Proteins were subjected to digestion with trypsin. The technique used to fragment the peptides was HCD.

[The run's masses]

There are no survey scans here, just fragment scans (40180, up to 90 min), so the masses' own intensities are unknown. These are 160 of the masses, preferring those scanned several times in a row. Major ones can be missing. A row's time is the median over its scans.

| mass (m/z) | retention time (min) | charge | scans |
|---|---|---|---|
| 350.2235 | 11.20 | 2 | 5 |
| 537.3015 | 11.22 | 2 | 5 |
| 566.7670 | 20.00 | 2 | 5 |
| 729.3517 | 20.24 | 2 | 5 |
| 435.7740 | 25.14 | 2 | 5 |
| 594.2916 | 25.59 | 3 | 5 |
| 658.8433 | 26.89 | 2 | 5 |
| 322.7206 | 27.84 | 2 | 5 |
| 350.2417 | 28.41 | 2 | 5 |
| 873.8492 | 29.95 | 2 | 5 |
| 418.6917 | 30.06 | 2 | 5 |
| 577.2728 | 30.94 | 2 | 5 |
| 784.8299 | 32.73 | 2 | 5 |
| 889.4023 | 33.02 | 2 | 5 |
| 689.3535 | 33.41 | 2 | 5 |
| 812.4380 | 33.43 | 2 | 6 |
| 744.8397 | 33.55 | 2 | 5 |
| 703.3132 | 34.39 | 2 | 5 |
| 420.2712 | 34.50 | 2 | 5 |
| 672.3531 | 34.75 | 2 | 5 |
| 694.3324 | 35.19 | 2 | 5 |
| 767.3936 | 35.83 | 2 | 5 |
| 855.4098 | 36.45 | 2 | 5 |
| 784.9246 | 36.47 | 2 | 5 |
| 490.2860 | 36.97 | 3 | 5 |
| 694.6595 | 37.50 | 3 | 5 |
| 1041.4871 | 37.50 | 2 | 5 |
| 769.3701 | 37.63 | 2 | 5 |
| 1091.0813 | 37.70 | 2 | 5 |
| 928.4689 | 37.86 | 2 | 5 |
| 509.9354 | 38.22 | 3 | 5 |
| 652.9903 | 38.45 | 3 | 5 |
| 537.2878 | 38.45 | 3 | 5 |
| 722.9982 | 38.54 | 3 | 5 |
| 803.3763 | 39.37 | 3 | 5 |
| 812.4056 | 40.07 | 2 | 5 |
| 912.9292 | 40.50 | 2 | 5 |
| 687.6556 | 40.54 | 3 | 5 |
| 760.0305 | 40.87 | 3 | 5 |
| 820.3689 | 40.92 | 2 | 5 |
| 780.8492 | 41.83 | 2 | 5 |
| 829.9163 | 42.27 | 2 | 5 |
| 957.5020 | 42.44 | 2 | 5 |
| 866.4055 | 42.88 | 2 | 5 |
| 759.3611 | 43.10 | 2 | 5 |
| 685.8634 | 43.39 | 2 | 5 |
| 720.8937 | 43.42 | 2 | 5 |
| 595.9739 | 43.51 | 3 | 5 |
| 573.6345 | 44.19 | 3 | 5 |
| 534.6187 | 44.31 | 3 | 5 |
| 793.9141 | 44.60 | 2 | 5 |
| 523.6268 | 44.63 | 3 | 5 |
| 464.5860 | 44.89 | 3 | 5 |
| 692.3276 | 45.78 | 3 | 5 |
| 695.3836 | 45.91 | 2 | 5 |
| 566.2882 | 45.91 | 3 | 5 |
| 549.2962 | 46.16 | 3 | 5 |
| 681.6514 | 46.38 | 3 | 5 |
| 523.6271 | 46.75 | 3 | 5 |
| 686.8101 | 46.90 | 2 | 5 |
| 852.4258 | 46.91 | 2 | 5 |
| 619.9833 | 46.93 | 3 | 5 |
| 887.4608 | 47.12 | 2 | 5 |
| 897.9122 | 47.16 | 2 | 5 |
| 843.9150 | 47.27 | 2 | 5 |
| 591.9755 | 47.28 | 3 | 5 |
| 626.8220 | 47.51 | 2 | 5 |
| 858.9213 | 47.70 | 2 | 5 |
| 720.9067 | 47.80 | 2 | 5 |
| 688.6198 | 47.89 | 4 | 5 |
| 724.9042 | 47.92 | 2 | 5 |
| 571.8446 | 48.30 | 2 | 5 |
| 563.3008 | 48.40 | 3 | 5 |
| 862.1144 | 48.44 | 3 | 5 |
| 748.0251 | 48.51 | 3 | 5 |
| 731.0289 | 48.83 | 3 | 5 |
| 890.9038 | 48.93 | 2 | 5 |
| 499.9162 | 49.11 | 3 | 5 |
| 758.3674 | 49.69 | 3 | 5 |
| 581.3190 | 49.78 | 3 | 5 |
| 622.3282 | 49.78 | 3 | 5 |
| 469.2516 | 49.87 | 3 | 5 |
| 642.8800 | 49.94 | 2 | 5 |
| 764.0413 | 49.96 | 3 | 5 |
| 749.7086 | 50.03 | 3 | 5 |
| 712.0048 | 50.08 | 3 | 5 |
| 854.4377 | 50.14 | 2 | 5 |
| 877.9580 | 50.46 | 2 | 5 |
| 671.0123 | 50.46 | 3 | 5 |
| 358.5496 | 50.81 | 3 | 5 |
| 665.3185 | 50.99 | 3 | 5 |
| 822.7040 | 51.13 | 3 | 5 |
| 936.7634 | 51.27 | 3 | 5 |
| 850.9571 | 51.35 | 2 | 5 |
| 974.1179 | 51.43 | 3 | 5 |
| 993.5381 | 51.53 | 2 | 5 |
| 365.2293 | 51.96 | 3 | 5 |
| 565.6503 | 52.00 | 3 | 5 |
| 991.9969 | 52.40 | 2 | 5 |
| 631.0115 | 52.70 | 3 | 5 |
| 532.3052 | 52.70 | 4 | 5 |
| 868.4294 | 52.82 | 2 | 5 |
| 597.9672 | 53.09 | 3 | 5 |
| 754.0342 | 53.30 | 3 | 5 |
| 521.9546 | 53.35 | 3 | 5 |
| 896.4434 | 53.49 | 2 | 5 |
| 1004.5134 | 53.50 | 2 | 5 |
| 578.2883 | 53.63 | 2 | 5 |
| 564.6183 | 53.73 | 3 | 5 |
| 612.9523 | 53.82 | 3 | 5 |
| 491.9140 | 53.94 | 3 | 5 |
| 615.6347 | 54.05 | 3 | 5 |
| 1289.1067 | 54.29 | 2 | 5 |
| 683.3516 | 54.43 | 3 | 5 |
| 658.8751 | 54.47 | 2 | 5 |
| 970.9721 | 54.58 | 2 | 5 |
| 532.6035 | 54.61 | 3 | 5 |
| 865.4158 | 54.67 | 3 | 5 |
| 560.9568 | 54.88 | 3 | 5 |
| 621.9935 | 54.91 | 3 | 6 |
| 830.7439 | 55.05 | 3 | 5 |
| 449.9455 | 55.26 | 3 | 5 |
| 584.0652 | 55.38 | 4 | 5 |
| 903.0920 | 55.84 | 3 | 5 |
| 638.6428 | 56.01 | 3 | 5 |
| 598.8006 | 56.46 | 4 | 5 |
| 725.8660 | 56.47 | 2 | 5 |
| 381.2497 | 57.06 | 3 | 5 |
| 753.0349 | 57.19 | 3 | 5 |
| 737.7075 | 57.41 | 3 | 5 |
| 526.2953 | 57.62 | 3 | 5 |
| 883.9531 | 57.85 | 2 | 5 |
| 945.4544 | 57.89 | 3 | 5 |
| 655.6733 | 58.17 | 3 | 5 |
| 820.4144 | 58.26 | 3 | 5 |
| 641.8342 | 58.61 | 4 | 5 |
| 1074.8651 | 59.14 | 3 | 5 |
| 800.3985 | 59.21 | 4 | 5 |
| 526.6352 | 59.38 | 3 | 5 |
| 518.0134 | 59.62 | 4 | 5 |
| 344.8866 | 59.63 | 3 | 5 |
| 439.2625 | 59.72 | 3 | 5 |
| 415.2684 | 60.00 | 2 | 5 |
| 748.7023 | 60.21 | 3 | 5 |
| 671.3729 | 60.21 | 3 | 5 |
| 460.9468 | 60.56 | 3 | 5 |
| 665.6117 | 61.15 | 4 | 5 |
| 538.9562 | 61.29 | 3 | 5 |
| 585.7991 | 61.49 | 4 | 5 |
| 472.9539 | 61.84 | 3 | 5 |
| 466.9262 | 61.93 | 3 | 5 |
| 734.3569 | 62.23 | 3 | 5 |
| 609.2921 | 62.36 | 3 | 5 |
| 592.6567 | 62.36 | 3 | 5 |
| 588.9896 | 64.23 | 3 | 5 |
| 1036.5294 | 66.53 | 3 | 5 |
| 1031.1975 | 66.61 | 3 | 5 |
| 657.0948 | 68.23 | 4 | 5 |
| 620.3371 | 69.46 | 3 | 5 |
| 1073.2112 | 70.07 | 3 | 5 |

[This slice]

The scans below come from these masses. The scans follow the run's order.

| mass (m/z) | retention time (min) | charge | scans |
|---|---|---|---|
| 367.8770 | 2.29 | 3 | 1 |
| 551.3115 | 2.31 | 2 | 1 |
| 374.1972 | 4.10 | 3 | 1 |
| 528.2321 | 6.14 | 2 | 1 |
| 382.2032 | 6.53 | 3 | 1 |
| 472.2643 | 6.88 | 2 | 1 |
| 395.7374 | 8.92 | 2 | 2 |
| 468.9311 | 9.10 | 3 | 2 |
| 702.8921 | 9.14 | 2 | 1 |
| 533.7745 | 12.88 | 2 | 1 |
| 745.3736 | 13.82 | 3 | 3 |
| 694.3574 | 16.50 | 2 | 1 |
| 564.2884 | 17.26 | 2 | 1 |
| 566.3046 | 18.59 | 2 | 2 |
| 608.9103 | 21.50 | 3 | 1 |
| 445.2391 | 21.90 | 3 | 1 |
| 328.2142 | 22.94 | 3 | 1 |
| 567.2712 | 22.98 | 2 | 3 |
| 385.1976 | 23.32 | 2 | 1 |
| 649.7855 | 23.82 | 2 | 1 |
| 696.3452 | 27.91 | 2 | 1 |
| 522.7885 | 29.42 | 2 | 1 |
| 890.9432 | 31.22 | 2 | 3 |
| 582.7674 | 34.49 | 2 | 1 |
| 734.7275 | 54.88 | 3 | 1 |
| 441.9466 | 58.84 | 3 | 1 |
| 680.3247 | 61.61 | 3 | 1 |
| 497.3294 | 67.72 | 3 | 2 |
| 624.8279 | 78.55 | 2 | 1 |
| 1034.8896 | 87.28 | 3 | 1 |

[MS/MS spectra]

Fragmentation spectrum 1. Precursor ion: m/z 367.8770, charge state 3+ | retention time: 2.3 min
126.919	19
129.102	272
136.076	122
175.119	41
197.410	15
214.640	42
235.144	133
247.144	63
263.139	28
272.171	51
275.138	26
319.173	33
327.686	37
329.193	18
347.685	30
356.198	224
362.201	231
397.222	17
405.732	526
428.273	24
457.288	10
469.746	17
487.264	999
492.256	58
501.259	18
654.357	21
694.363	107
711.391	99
Annotated peaks: Imm-Y at 136.076; y1 at 175.119; y3++ at 214.640; internal YV-CO at 235.144; internal YV at 263.139; y2 at 272.171; b2-NH3 at 275.138; y5-NH3++ at 319.173; y5++ at 327.686; y6-NH3++ at 347.685; y6++ at 356.198; parent-NH3+++ at 362.201; y7-NH3++ at 397.222; y7++ at 405.732; y3 at 428.273; y8++ at 487.264; y6-NH3 at 694.363; y6 at 711.391
Ranking: {"KYVGPERPR": "high, 99%"}

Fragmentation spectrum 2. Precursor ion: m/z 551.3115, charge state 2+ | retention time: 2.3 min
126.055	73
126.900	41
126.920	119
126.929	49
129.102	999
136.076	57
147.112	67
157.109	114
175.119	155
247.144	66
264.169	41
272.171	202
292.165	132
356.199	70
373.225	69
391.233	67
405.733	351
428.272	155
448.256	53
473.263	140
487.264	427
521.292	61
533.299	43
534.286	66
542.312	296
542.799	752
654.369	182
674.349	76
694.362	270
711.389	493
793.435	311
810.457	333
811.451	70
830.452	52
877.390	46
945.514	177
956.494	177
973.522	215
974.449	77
Same neutral mass as scan 1, in a different charge state and at about the same time. The peaks in common include scan 1's y1, y2, y3, y6, y6++, y7++ and y8++.
Annotated peaks: Imm-Y at 136.076; y1-H2O at 157.109; y1 at 175.119; a2 at 264.169; y2 at 272.171; b2 at 292.165; y6++ at 356.199; b3-H2O at 373.225; b3 at 391.233; y7++ at 405.733; y3 at 428.272; b4 at 448.256; y8++ at 487.264; parent-H2O++ at 542.312; parent-NH3++ at 542.799; y5 at 654.369; b6 at 674.349; y6-NH3 at 694.362; y6 at 711.389; y7-NH3 at 793.435; y7 at 810.457; b7 at 830.452; y8-NH3 at 956.494; y8 at 973.522
Ranking: {"KYVGPERPR": "high, 99%"}

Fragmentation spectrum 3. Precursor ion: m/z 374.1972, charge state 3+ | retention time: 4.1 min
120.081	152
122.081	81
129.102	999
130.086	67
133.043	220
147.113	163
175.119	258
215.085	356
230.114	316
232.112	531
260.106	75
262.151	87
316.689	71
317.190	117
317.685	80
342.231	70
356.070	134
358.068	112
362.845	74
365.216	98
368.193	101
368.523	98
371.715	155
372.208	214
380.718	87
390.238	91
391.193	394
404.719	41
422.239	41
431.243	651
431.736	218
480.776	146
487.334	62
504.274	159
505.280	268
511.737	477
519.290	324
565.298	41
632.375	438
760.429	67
Annotated peaks: a1 at 133.043; y1 at 175.119; internal TQ at 230.114; a2 at 232.112; b2 at 260.106; y5++ at 316.689; parent-H2O+++ at 368.193; parent-NH3+++ at 368.523; y6-H2O++ at 371.715; y6-NH3++ at 372.208; y6++ at 380.718; y3 at 391.193; y7-H2O++ at 422.239; y7++ at 431.243; y8++ at 480.776; y4 at 519.290; y5 at 632.375; y6 at 760.429
Ranking: {"C(cam)VTQLKSER": "high, 99%"}

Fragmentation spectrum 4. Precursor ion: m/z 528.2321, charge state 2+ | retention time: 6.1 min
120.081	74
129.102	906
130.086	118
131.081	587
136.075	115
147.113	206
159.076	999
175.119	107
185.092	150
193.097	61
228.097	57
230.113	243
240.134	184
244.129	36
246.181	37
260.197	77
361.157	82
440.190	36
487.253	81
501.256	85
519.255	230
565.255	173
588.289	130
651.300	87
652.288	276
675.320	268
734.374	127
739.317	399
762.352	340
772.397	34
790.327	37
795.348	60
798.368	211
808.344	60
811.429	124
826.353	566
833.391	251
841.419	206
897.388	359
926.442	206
Annotated peaks: a2 at 131.081; b2 at 159.076; y1 at 175.119; b3 at 230.113; y6-H2O++ at 361.157; y8-H2O++ at 440.190; y4-CH4SO at 501.256; y4 at 565.255; y5-CH4SO at 588.289; y5 at 652.288; y6-CH4SO at 675.320; y6 at 739.317; y7-CH4SO at 762.352; y7-H2O at 808.344; y7 at 826.353; y8-CH4SO at 833.391; y8 at 897.388
Ranking: {"SAASSSGM(ox)WR": "high, 99%"}

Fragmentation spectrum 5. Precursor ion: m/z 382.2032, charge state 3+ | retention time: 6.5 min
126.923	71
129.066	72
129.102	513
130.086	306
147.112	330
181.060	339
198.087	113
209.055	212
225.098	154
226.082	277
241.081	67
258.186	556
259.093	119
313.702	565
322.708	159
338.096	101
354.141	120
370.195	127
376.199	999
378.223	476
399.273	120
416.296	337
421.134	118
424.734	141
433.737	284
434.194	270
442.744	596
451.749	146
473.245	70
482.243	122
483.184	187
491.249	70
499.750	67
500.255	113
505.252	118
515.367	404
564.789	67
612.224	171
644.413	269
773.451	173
Annotated peaks: y1-H2O at 129.102; y1-NH3 at 130.086; y1 at 147.112; b2-H2O at 225.098; b2-NH3 at 226.082; internal EE-H2O at 241.081; y4++ at 258.186; internal EE at 259.093; y5-H2O++ at 313.702; y5++ at 322.708; b3-H2O at 354.141; parent-H2O+++ at 376.199; y6-H2O++ at 378.223; y3-NH3 at 399.273; y3 at 416.296; b7-H2O++ at 434.194; y7-H2O++ at 442.744; y7++ at 451.749; b4-H2O at 483.184; b8++ at 499.750; y8-NH3++ at 500.255; y4 at 515.367; b5-H2O at 612.224; y5 at 644.413; y6 at 773.451
Ranking: {"QNEEEVRLK": "high, 99%"}

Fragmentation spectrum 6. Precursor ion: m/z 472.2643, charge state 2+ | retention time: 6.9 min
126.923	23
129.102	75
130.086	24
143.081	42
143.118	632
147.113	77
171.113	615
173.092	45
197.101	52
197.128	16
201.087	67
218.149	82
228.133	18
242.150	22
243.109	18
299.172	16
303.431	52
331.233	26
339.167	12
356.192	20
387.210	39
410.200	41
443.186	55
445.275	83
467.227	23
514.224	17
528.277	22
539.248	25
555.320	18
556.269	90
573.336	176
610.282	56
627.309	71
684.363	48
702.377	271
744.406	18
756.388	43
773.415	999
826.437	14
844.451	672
Annotated peaks: y1-H2O at 129.102; y1-NH3 at 130.086; internal AA at 143.081; a2 at 143.118; y1 at 147.113; b2 at 171.113; internal AE-CO at 173.092; internal AE at 201.087; y2 at 218.149; internal NL at 228.133; b3 at 242.150; internal QN at 243.109; internal NLA at 299.172; y3 at 331.233; internal QNL at 356.192; y7++ at 387.210; internal AEQN at 443.186; y4 at 445.275; y5 at 573.336; y6-H2O at 684.363; y6 at 702.377; y7-NH3 at 756.388; y7 at 773.415; y8-H2O at 826.437; y8 at 844.451
Ranking: {"VAAEQNLAK": "high, 99%"}

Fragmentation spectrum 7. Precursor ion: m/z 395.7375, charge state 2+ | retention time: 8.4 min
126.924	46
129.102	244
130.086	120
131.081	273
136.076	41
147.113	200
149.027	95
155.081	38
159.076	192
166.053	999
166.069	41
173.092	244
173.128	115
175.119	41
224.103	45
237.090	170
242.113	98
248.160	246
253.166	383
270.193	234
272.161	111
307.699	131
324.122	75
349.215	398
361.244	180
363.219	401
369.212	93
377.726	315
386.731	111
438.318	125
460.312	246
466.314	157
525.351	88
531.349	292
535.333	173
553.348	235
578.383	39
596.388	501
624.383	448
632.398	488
Annotated peaks: y1-H2O at 129.102; y1-NH3 at 130.086; a2 at 131.081; y1 at 147.113; b2 at 159.076; b3-H2O at 242.113; y2 at 248.160; internal TAV at 272.161; y6-H2O++ at 307.699; y3 at 361.244; parent-H2O++ at 386.731; y4 at 460.312; y5 at 531.349; y6 at 632.398
Ranking: {"GTTAVLTK": "high, 99%"}

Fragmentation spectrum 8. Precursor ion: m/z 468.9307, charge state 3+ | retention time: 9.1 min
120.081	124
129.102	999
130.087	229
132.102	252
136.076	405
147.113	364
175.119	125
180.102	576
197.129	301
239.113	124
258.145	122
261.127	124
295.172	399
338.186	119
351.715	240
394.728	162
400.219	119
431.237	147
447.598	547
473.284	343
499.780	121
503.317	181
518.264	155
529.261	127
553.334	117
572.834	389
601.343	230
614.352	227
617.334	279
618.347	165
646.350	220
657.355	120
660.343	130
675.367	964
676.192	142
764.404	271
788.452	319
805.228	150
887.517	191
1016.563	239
Annotated peaks: y1-H2O at 129.102; y1-NH3 at 130.087; y1 at 147.113; b2-CH4SO at 197.129; y2-H2O at 258.145; b2 at 261.127; y6++ at 338.186; y7++ at 394.728; internal GDKV at 400.219; y11+++ at 431.237; parent-CH4SO+++ at 447.598; y9-H2O++ at 499.780; y4 at 503.317; b4 at 518.264; b5-CH4SO at 553.334; y10++ at 572.834; y11-CH4SO++ at 614.352; b5 at 617.334; y5 at 618.347; y11++ at 646.350; y6-H2O at 657.355; y6 at 675.367; y7 at 788.452; y8 at 887.517; y9 at 1016.563
Ranking: {"LM(ox)KEVLGDKVEK": "high, 99%"}

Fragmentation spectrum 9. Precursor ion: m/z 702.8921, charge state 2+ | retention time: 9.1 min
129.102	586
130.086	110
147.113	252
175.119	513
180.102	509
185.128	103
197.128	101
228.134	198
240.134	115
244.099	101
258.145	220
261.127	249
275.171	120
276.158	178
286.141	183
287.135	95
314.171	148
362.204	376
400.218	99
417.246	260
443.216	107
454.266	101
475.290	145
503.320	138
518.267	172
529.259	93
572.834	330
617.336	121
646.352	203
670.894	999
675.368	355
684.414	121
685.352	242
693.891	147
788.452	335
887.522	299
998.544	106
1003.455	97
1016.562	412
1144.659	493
Same neutral mass as scan 8, in a different charge state and at about the same time. The peaks in common include scan 8's y1, y4, y6, y7, y8, y9, y10++ and y11++.
Annotated peaks: y1-H2O at 129.102; y1-NH3 at 130.086; y1 at 147.113; b2-CH4SO at 197.128; y2-H2O at 258.145; b2 at 261.127; y2 at 276.158; internal LGD at 286.141; internal GDKV at 400.218; b4-CH4SO at 454.266; y4 at 503.320; b4 at 518.267; y10++ at 572.834; b5 at 617.336; y11++ at 646.352; parent-CH4SO++ at 670.894; y6 at 675.368; parent-H2O++ at 693.891; y7 at 788.452; y8 at 887.522; y9 at 1016.562; y10 at 1144.659
Ranking: {"LM(ox)KEVLGDKVEK": "high, 99%"}

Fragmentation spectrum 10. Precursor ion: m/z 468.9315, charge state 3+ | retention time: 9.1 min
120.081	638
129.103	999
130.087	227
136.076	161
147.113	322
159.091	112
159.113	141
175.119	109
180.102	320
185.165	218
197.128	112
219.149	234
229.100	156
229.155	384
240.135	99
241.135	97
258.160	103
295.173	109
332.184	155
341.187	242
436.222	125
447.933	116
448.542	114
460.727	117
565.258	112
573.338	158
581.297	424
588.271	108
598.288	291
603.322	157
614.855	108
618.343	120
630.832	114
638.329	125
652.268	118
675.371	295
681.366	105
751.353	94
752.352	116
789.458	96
The same precursor as scan 8 and at about the same time. Shared peaks include that scan's y1, y5 and y6.
Annotated peaks: y1-H2O at 129.103; y1-NH3 at 130.087; y1 at 147.113; b2-CH4SO at 197.128; y5 at 618.343; y6 at 675.371
Ranking: {"LM(ox)KEVLGDKVEK": "fairly high, 90%"}

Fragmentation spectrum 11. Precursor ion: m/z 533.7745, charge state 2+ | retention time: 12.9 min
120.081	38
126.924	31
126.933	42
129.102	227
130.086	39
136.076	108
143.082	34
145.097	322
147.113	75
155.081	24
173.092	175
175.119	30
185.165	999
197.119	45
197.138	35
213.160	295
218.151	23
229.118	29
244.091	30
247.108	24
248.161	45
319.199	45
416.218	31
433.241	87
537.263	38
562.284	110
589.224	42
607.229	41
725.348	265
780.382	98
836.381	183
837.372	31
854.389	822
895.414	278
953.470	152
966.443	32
Annotated peaks: y1-H2O at 129.102; y1-NH3 at 130.086; Imm-Y at 136.076; internal AT-CO at 145.097; y1 at 147.113; internal AT-H2O at 155.081; internal AT at 173.092; a2 at 185.165; b2 at 213.160; internal VE at 229.118; internal EN at 244.091; y2 at 248.161; y3 at 319.199; y4-NH3 at 416.218; y4 at 433.241; y5 at 562.284; y6 at 725.348; y7-H2O at 836.381; y7-NH3 at 837.372; y7 at 854.389; y8 at 953.470
Ranking: {"LVEYENATK": "high, 99%"}

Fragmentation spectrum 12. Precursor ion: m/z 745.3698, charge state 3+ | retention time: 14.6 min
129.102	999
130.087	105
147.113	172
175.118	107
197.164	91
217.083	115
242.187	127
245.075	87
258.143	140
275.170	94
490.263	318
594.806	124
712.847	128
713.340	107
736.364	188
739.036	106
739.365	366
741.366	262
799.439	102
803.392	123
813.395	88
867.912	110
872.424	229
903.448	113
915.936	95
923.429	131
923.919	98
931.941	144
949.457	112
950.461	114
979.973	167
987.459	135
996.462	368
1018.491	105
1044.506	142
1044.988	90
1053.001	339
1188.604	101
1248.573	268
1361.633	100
Annotated peaks: y1-H2O at 129.102; y1-NH3 at 130.087; y1 at 147.113; internal SE at 217.083; b2 at 242.187; internal ED at 245.075; y2-NH3 at 258.143; y2 at 275.170; y4 at 490.263; parent-H2O+++ at 739.036; parent-NH3+++ at 739.365; y14++ at 803.392; y15++ at 867.912; b15++ at 872.424; b16++ at 915.936; y16-NH3++ at 923.429; y16++ at 931.941; b17++ at 979.973; y17-H2O++ at 987.459; y17++ at 996.462; y18++ at 1053.001
Ranking: {"KLEQEDVLASERETDSQQK isolated at M+1": "high, 99%"}

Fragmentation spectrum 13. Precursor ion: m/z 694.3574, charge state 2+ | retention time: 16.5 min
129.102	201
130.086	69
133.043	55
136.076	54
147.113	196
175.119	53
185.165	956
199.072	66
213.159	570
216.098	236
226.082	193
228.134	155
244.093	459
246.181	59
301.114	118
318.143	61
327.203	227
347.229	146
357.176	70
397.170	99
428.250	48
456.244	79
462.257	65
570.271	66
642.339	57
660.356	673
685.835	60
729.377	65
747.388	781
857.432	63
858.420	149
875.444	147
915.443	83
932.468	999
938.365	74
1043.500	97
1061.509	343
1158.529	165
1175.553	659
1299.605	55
Annotated peaks: y1-H2O at 129.102; y1-NH3 at 130.086; y1 at 147.113; a2 at 185.165; b2 at 213.159; internal QS at 216.098; internal NE-H2O at 226.082; internal LN at 228.134; internal NE at 244.093; y2 at 246.181; internal NEG at 301.114; b3 at 327.203; y3 at 347.229; internal LNE at 357.176; a4 at 428.250; b4 at 456.244; y4 at 462.257; y6-H2O at 642.339; y6 at 660.356; y7-H2O at 729.377; y7 at 747.388; y8-H2O at 857.432; y8-NH3 at 858.420; y8 at 875.444; y9-NH3 at 915.443; y9 at 932.468; y10-H2O at 1043.500; y10 at 1061.509; y11-NH3 at 1158.529; y11 at 1175.553
Ranking: {"VLNEGQSPTDTVK": "high, 99%"}

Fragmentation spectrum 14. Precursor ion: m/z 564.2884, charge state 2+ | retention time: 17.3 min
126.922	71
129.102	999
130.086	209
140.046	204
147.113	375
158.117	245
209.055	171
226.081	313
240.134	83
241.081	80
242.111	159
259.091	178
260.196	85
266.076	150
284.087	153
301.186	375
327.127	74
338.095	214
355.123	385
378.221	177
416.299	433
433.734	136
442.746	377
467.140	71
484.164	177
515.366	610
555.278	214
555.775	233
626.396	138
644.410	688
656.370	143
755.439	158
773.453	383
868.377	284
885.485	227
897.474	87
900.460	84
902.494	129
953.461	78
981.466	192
Compared with scan 5, this peptide measures about 17.03 Da lighter. The peaks in common include scan 5's y1, y3, y4, y5 and y6.
Annotated peaks: y1-H2O at 129.102; y1-NH3 at 130.086; y1 at 147.113; b2-NH3 at 209.055; b2 at 226.081; internal EE-H2O at 241.081; internal EE at 259.091; y2 at 260.196; a3 at 327.127; b3-NH3 at 338.095; b3 at 355.123; y6-H2O++ at 378.221; y3 at 416.299; y7-H2O++ at 442.746; b4-NH3 at 467.140; b4 at 484.164; y4 at 515.366; parent-H2O++ at 555.278; parent-NH3++ at 555.775; y5-H2O at 626.396; y5 at 644.410; y6-H2O at 755.439; y6 at 773.453; b7 at 868.377; y7 at 902.494; b8 at 981.466
Ranking: {"(pyro)-QNEEEVRLK": "high, 99%"}

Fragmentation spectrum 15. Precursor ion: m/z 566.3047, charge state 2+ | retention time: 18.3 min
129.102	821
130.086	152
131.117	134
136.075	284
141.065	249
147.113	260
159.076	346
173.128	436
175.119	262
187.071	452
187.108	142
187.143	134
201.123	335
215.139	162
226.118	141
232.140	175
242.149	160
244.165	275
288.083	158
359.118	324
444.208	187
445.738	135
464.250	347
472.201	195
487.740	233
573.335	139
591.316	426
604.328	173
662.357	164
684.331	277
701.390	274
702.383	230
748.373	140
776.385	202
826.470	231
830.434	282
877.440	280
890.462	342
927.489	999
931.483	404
Annotated peaks: a2 at 173.128; y1 at 175.119; b2 at 201.123; y2 at 232.140; y5 at 573.335; y6 at 701.390; y7 at 830.434; y8 at 931.483
Ranking: {"VTTEQELVGR": "high, 99%"}

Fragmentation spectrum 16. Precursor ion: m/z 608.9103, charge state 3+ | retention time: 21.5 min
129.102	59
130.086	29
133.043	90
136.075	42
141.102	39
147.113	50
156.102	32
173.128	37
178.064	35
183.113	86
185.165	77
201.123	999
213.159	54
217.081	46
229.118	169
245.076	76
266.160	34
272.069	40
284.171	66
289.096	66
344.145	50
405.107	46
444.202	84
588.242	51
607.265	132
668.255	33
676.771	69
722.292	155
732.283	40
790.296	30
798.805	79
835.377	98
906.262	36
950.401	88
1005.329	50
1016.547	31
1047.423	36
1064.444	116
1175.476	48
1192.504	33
Annotated peaks: y1-H2O at 129.102; y1-NH3 at 130.086; Imm-C(cam) at 133.043; Imm-Y at 136.075; y1 at 147.113; a2 at 201.123; internal DE-CO at 217.081; b2 at 229.118; internal DE at 245.076; y2-H2O at 266.160; y2 at 284.171; internal C(cam)Q at 289.096; b3 at 344.145; internal DEC(cam) at 405.107; y3 at 444.202; y9-NH3++ at 588.242; y4 at 607.265; y10-NH3++ at 668.255; y10++ at 676.771; y5 at 722.292; y11-H2O++ at 732.283; y12-NH3++ at 790.296; y12++ at 798.805; y6 at 835.377; y7 at 950.401; y8-NH3 at 1047.423; y8 at 1064.444; y9-NH3 at 1175.476; y9 at 1192.504
Ranking: {"DLDEC(cam)QNDLDYC(cam)HK": "high, 99%"}

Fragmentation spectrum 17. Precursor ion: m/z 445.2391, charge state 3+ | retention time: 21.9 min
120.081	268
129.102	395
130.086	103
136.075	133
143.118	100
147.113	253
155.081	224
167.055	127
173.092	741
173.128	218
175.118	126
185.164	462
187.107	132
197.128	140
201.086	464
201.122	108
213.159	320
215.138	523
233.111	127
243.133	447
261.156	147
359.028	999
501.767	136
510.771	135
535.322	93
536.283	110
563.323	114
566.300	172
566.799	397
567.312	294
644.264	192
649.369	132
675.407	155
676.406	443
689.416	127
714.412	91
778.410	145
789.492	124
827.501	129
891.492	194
Annotated peaks: y1-H2O at 129.102; y1-NH3 at 130.086; y1 at 147.113; a2 at 173.092; b2 at 201.086; y8-H2O++ at 501.767; y8++ at 510.771; y4 at 536.283; y9++ at 567.312; y5 at 649.369; y6-CH4SO at 714.412; y6 at 778.410; y7 at 891.492
Ranking: {"AELELEINKM(ox)K": "high, 99%"}

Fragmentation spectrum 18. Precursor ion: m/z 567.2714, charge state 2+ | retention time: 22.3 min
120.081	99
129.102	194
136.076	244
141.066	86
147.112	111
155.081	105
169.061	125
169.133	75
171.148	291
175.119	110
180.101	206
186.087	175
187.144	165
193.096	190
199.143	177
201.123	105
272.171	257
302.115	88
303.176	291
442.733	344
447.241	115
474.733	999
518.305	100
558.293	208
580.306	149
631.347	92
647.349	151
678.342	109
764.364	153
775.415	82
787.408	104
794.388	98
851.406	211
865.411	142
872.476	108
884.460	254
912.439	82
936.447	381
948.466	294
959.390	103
Annotated peaks: Imm-F at 120.081; b2-NH3 at 169.061; y1 at 175.119; b2 at 186.087; y2 at 272.171; internal PGM(ox) at 302.115; y8-CH4SO++ at 442.733; y8++ at 474.733; y4 at 518.305; y5 at 647.349; y7-CH4SO at 787.408; y6 at 794.388; y7 at 851.406; y8-CH4SO at 884.460; y8 at 948.466
Ranking: {"ANPGM(ox)EFVPR": "fairly high, 90%"}

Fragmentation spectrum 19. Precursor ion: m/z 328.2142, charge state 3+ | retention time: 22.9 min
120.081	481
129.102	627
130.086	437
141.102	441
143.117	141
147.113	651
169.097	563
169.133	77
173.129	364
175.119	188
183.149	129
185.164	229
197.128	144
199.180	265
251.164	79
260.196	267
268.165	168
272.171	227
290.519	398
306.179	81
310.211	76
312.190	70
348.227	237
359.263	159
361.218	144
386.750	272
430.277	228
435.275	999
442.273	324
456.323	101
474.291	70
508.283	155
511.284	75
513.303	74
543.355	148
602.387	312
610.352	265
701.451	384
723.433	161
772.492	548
Annotated peaks: y1-H2O at 129.102; y1-NH3 at 130.086; internal PA-CO at 141.102; y1 at 147.113; internal PA at 169.097; a2 at 183.149; y2 at 260.196; internal PAV at 268.165; y8+++ at 290.519; y3 at 359.263; y7++ at 386.750; y8++ at 435.275; y4 at 474.291; internal PAVKD at 511.284; y5 at 602.387; internal PAVKDV at 610.352; y6 at 701.451; b7 at 723.433; y7 at 772.492
Ranking: {"IPAVKDVIK": "high, 99%"}

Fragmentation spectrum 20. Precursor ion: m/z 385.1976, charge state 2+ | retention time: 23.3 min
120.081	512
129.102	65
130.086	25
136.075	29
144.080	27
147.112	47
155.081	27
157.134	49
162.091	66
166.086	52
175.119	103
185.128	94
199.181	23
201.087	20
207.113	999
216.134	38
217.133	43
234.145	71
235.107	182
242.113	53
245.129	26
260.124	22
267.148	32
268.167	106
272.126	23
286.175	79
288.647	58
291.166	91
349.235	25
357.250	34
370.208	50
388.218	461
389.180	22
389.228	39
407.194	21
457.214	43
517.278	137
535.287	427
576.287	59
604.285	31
Annotated peaks: Imm-F at 120.081; y1-H2O at 129.102; y1-NH3 at 130.086; y1 at 147.112; internal PG at 155.081; a2 at 207.113; y2-H2O at 216.134; internal FP-CO at 217.133; y2 at 234.145; b2 at 235.107; internal PGS at 242.113; internal FP at 245.129; y3 at 291.166; y4-H2O at 370.208; y4 at 388.218; internal FPGS at 389.180; y5-H2O at 517.278; y5 at 535.287
Ranking: {"SFFPGSK": "high, 99%"}

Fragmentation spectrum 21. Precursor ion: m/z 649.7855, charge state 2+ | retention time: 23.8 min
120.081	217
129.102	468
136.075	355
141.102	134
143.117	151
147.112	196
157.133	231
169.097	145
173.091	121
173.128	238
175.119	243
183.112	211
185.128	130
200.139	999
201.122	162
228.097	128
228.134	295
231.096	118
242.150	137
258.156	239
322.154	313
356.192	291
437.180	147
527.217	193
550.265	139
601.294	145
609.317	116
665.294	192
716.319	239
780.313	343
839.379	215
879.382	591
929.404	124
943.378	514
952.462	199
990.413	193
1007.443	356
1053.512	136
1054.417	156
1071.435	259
Annotated peaks: Imm-Y at 136.075; y1 at 175.119; a2 at 200.139; b2 at 228.134; internal LQ at 242.150; y2-CH4SO at 258.156; y2 at 322.154; b3 at 356.192; y3 at 437.180; y8-H2O++ at 527.217; y4 at 550.265; y5-CH4SO at 601.294; y5 at 665.294; y6-CH4SO at 716.319; y6 at 780.313; y7-CH4SO at 879.382; y7 at 943.378; y8-CH4SO at 1007.443; y8-NH3 at 1054.417; y8 at 1071.435
Ranking: {"NLQYDDIDM(ox)R": "high, 99%"}

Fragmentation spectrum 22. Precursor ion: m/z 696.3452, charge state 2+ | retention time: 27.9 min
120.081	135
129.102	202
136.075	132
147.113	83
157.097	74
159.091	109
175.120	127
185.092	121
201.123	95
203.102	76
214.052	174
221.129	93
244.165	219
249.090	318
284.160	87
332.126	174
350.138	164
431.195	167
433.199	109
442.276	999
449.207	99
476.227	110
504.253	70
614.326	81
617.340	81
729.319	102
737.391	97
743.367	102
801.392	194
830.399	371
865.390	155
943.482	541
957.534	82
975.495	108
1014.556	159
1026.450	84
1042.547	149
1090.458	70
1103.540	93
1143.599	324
Annotated peaks: y1 at 175.120; b2-CH4SO at 185.092; internal TV at 201.123; b2 at 249.090; b3-H2O at 332.126; b3 at 350.138; b4-H2O at 431.195; y4 at 442.276; b4 at 449.207; y6 at 614.326; y7 at 743.367; y8 at 830.399; y9 at 943.482; y10 at 1042.547; y11 at 1143.599
Ranking: {"TM(ox)TVLSEGDPGLR": "high, 99%"}

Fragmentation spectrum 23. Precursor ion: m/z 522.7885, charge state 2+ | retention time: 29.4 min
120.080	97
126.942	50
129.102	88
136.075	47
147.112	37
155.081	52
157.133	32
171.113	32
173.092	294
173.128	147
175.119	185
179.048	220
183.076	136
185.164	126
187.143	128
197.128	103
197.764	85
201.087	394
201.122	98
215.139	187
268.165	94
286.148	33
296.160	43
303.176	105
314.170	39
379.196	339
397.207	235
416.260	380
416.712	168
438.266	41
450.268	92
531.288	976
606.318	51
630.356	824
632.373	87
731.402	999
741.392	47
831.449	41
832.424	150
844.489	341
Annotated peaks: a2 at 173.092; internal TV-CO at 173.128; y1 at 175.119; b2-H2O at 183.076; internal LT-CO at 187.143; internal LT-H2O at 197.128; b2 at 201.087; internal TV at 201.122; internal LT at 215.139; y2-NH3 at 286.148; b3-H2O at 296.160; y2 at 303.176; b3 at 314.170; b4-H2O at 397.207; y3 at 416.260; y4 at 531.288; y5 at 630.356; y6 at 731.402; y7 at 844.489
Ranking: {"EALTVDLQR": "high, 99%"}

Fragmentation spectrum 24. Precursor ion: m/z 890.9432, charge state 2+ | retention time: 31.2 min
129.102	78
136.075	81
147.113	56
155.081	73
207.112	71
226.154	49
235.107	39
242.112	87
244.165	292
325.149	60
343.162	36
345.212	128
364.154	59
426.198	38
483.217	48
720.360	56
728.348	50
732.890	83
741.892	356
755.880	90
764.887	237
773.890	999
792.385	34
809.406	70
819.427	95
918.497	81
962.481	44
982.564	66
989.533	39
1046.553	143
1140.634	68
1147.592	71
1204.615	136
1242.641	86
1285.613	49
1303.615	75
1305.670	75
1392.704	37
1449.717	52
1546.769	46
Annotated peaks: y1-H2O at 129.102; Imm-Y at 136.075; y1 at 147.113; internal PG at 155.081; a2 at 207.112; y2-H2O at 226.154; b2 at 235.107; internal PGS at 242.112; y2 at 244.165; internal PGST at 343.162; y3 at 345.212; y6 at 720.360; y16-CH4SO++ at 741.892; y16-H2O++ at 764.887; y16++ at 773.890; y17++ at 809.406; y7 at 819.427; y8 at 918.497; y9 at 989.533; y10 at 1046.553; y11 at 1147.592; y12 at 1204.615; y13 at 1305.670; y14 at 1392.704; y15 at 1449.717; y16 at 1546.769
Ranking: {"YAPGSTGTGAVVM(ox)EVTPK": "high, 99%"}

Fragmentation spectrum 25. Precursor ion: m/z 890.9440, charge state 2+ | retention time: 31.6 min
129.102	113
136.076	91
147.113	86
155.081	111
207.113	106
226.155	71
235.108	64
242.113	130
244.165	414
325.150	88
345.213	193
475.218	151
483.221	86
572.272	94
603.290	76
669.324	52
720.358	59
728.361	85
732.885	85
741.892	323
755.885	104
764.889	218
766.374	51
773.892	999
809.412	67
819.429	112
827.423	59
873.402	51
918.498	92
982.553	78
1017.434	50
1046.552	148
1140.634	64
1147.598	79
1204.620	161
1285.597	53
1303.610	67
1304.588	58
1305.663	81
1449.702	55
The same precursor as scan 24 and at about the same time. Recurring here: that scan's y7, y8, y10, y11, y12, y13, y16++ and y17++.
Annotated peaks: y1-H2O at 129.102; Imm-Y at 136.076; y1 at 147.113; internal PG at 155.081; a2 at 207.113; y2-H2O at 226.155; b2 at 235.108; internal PGS at 242.113; y2 at 244.165; y3 at 345.213; internal VVM(ox)E at 475.218; y6 at 720.358; y16-CH4SO++ at 741.892; y16-H2O++ at 764.889; y16++ at 773.892; y17++ at 809.412; y7 at 819.429; y8 at 918.498; y10-CH4SO at 982.553; y10 at 1046.552; y11 at 1147.598; y12 at 1204.620; y13 at 1305.663
Ranking: {"YAPGSTGTGAVVM(ox)EVTPK": "high, 99%"}

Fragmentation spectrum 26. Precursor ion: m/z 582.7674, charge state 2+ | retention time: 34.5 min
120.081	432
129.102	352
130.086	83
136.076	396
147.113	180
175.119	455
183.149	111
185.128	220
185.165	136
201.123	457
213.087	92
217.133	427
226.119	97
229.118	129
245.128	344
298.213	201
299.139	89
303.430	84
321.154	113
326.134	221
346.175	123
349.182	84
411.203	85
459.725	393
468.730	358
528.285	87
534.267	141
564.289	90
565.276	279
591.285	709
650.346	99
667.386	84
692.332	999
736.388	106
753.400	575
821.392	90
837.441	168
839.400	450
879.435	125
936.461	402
Annotated peaks: Imm-F at 120.081; y1 at 175.119; internal DP at 213.087; y2-NH3 at 245.128; b3 at 326.134; internal PFT at 346.175; y3 at 349.182; y8-H2O++ at 411.203; y9-H2O++ at 459.725; y9++ at 468.730; y5 at 534.267; y6 at 591.285; y7 at 692.332; y8-H2O at 821.392; y8 at 839.400; y9 at 936.461
Ranking: {"(ac)-ADPFTGGQSSR": "high, 99%"}

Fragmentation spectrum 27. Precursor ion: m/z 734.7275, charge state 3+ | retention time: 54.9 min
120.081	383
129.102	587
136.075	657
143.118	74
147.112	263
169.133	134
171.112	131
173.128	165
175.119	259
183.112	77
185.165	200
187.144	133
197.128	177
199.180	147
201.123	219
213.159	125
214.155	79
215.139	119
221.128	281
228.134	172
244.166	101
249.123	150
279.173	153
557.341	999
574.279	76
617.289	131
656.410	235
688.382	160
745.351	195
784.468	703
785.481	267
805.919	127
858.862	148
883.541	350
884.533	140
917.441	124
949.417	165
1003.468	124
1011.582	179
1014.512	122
Annotated peaks: Imm-Y at 136.075; internal VP-CO at 169.133; a2 at 173.128; y1 at 175.119; b2-H2O at 183.112; internal VP at 197.128; b2 at 201.123; internal QV at 228.134; y5++ at 279.173; y5 at 557.341; b7 at 574.279; internal PDYLQ at 617.289; y6 at 656.410; internal PDYLQQ at 745.351; y7 at 784.468; y14-NH3++ at 805.919; y8 at 883.541; b10 at 949.417; y9 at 1011.582
Ranking: {"LSSGGATPDYLQQVQVPVVSR isolated at M+1": "fairly high, 90%"}

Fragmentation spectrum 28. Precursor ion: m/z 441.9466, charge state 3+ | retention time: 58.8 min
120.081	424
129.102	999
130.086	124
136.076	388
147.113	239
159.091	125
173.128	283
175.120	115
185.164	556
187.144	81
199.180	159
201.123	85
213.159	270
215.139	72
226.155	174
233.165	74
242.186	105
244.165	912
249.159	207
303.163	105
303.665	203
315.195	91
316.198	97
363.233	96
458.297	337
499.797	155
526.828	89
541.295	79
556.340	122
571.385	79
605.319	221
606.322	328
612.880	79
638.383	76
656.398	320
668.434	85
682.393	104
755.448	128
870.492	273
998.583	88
Annotated peaks: y1-H2O at 129.102; y1-NH3 at 130.086; y1 at 147.113; a2 at 185.164; internal IT-CO at 187.144; b2 at 213.159; internal IT at 215.139; y2-H2O at 226.155; internal LK at 242.186; y2 at 244.165; y4 at 458.297; y9++ at 499.797; y10++ at 556.340; y5 at 571.385; y11++ at 612.880; b6-H2O at 638.383; b6 at 656.398; y6 at 668.434; y8 at 870.492; y9 at 998.583
Ranking: {"VLLKDSPITLPK": "medium, 75%"}

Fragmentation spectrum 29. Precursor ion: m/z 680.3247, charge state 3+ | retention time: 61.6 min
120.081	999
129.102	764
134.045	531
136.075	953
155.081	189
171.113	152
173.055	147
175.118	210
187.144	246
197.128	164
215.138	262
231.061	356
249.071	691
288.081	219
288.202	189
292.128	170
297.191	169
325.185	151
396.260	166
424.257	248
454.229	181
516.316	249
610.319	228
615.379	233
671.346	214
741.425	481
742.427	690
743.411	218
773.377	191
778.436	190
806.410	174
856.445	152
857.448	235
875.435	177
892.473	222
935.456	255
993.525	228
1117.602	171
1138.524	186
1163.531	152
Annotated peaks: Imm-F at 120.081; a2 at 129.102; y1 at 134.045; Imm-Y at 136.075; internal GP at 155.081; internal GL at 171.113; internal GD at 173.055; internal LT-CO at 187.144; internal LT-H2O at 197.128; internal LT at 215.138; y2-H2O at 231.061; y2 at 249.071; internal GDD at 288.081; internal YQ at 292.128; internal GPGL at 325.185; a5 at 396.260; b5 at 424.257; internal PGLGE at 454.229; b7 at 610.319; b8 at 773.377; y10 at 1138.524; b11 at 1163.531
Ranking: {"VGPGLGEYQFDKLTLGDDD": "fairly high, 90%"}

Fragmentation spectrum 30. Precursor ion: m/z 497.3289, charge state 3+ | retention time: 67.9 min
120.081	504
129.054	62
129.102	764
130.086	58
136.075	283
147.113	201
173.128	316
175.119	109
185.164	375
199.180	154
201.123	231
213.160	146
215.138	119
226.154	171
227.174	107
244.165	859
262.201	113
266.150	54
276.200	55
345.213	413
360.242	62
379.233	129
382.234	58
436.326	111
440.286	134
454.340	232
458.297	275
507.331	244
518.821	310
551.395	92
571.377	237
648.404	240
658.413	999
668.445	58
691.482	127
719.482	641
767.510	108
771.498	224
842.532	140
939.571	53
Annotated peaks: y1-H2O at 129.102; y1-NH3 at 130.086; y1 at 147.113; internal IS-CO at 173.128; a2 at 185.164; internal LI-CO at 199.180; internal IS at 201.123; b2 at 213.160; internal IT at 215.138; y2-H2O at 226.154; internal LI at 227.174; y2 at 244.165; internal PPA at 266.150; b5++ at 276.200; y3 at 345.213; b7++ at 360.242; internal LPPA at 379.233; b4-H2O at 436.326; y4-H2O at 440.286; b4 at 454.340; y4 at 458.297; y10++ at 518.821; b5 at 551.395; y5 at 571.377; y6 at 658.413; a7 at 691.482; b7 at 719.482; y7 at 771.498; y8 at 842.532
Ranking: {"VIKLPPAISLITPK": "high, 99%"}

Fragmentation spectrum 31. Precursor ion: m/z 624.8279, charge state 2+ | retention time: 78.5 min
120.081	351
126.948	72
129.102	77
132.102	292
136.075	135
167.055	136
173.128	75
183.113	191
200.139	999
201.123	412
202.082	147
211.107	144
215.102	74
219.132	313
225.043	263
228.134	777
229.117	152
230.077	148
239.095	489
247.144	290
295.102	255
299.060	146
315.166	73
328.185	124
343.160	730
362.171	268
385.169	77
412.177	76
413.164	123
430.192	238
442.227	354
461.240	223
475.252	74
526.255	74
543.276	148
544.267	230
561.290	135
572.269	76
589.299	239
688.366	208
Annotated peaks: Imm-F at 120.081; y1 at 132.102; a2 at 200.139; y2-H2O at 201.123; internal NS at 202.082; b2-NH3 at 211.107; internal DV at 215.102; y2 at 219.132; b2 at 228.134; internal LD at 229.117; internal DN at 230.077; internal VF at 247.144; a3 at 315.166; internal LDV at 328.185; b3 at 343.160; internal DVF at 362.171; y4-H2O at 430.192; b4 at 442.227; internal DVFV at 461.240; internal LDVF at 475.252; y5-H2O at 543.276; y5-NH3 at 544.267; y5 at 561.290; b5-NH3 at 572.269; b5 at 589.299; b6 at 688.366
Ranking: {"NLDVFVLDNSL": "high, 99%"}

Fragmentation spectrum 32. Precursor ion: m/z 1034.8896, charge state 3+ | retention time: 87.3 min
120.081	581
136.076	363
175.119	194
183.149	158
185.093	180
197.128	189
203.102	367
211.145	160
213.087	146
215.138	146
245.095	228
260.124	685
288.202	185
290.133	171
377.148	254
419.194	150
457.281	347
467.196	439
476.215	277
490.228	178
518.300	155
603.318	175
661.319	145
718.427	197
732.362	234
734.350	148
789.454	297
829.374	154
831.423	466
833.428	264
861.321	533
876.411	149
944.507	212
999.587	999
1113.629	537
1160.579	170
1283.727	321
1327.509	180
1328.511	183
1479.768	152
Annotated peaks: Imm-F at 120.081; Imm-Y at 136.076; y1 at 175.119; internal IP-CO at 183.149; internal TL-H2O at 197.128; internal IP at 211.145; internal TL at 215.138; y2 at 288.202; b4 at 419.194; b5 at 490.228; y4 at 518.300; b6 at 603.318; b7 at 732.362; y7 at 789.454; b8 at 831.423; b9 at 944.507; y9 at 999.587; y10 at 1113.629; y12 at 1283.727
Ranking: {"AFAEALEVIPYTLSENAGLNPIATVTELR": "fairly high, 90%"}

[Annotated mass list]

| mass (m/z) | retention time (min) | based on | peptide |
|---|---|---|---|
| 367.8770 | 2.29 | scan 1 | KYVGPERPR |
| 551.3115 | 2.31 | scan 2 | KYVGPERPR |
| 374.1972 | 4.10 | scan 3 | C(cam)VTQLKSER |
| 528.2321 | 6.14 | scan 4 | SAASSSGM(ox)WR |
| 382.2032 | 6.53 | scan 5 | QNEEEVRLK |
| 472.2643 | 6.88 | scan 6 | VAAEQNLAK |
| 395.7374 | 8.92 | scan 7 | GTTAVLTK |
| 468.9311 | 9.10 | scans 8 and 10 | LM(ox)KEVLGDKVEK |
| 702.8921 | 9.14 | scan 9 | LM(ox)KEVLGDKVEK |
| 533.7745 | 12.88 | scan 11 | LVEYENATK |
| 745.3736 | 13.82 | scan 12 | KLEQEDVLASERETDSQQK isolated at M+1 |
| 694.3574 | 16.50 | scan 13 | VLNEGQSPTDTVK |
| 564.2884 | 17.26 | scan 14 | (pyro)-QNEEEVRLK |
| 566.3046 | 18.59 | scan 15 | VTTEQELVGR |
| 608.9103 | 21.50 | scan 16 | DLDEC(cam)QNDLDYC(cam)HK |
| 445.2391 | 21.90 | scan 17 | AELELEINKM(ox)K |
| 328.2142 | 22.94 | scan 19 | IPAVKDVIK |
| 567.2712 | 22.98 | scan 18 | ANPGM(ox)EFVPR |
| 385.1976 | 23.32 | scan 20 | SFFPGSK |
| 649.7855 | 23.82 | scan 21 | NLQYDDIDM(ox)R |
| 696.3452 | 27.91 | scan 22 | TM(ox)TVLSEGDPGLR |
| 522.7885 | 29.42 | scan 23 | EALTVDLQR |
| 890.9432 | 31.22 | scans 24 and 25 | YAPGSTGTGAVVM(ox)EVTPK |
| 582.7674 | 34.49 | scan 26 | (ac)-ADPFTGGQSSR |
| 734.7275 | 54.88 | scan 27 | LSSGGATPDYLQQVQVPVVSR isolated at M+1 |
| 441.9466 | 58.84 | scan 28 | VLLKDSPITLPK (uncertain) |
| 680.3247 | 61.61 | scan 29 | VGPGLGEYQFDKLTLGDDD |
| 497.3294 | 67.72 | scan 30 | VIKLPPAISLITPK |
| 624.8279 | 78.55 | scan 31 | NLDVFVLDNSL |
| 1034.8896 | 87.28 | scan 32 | AFAEALEVIPYTLSENAGLNPIATVTELR |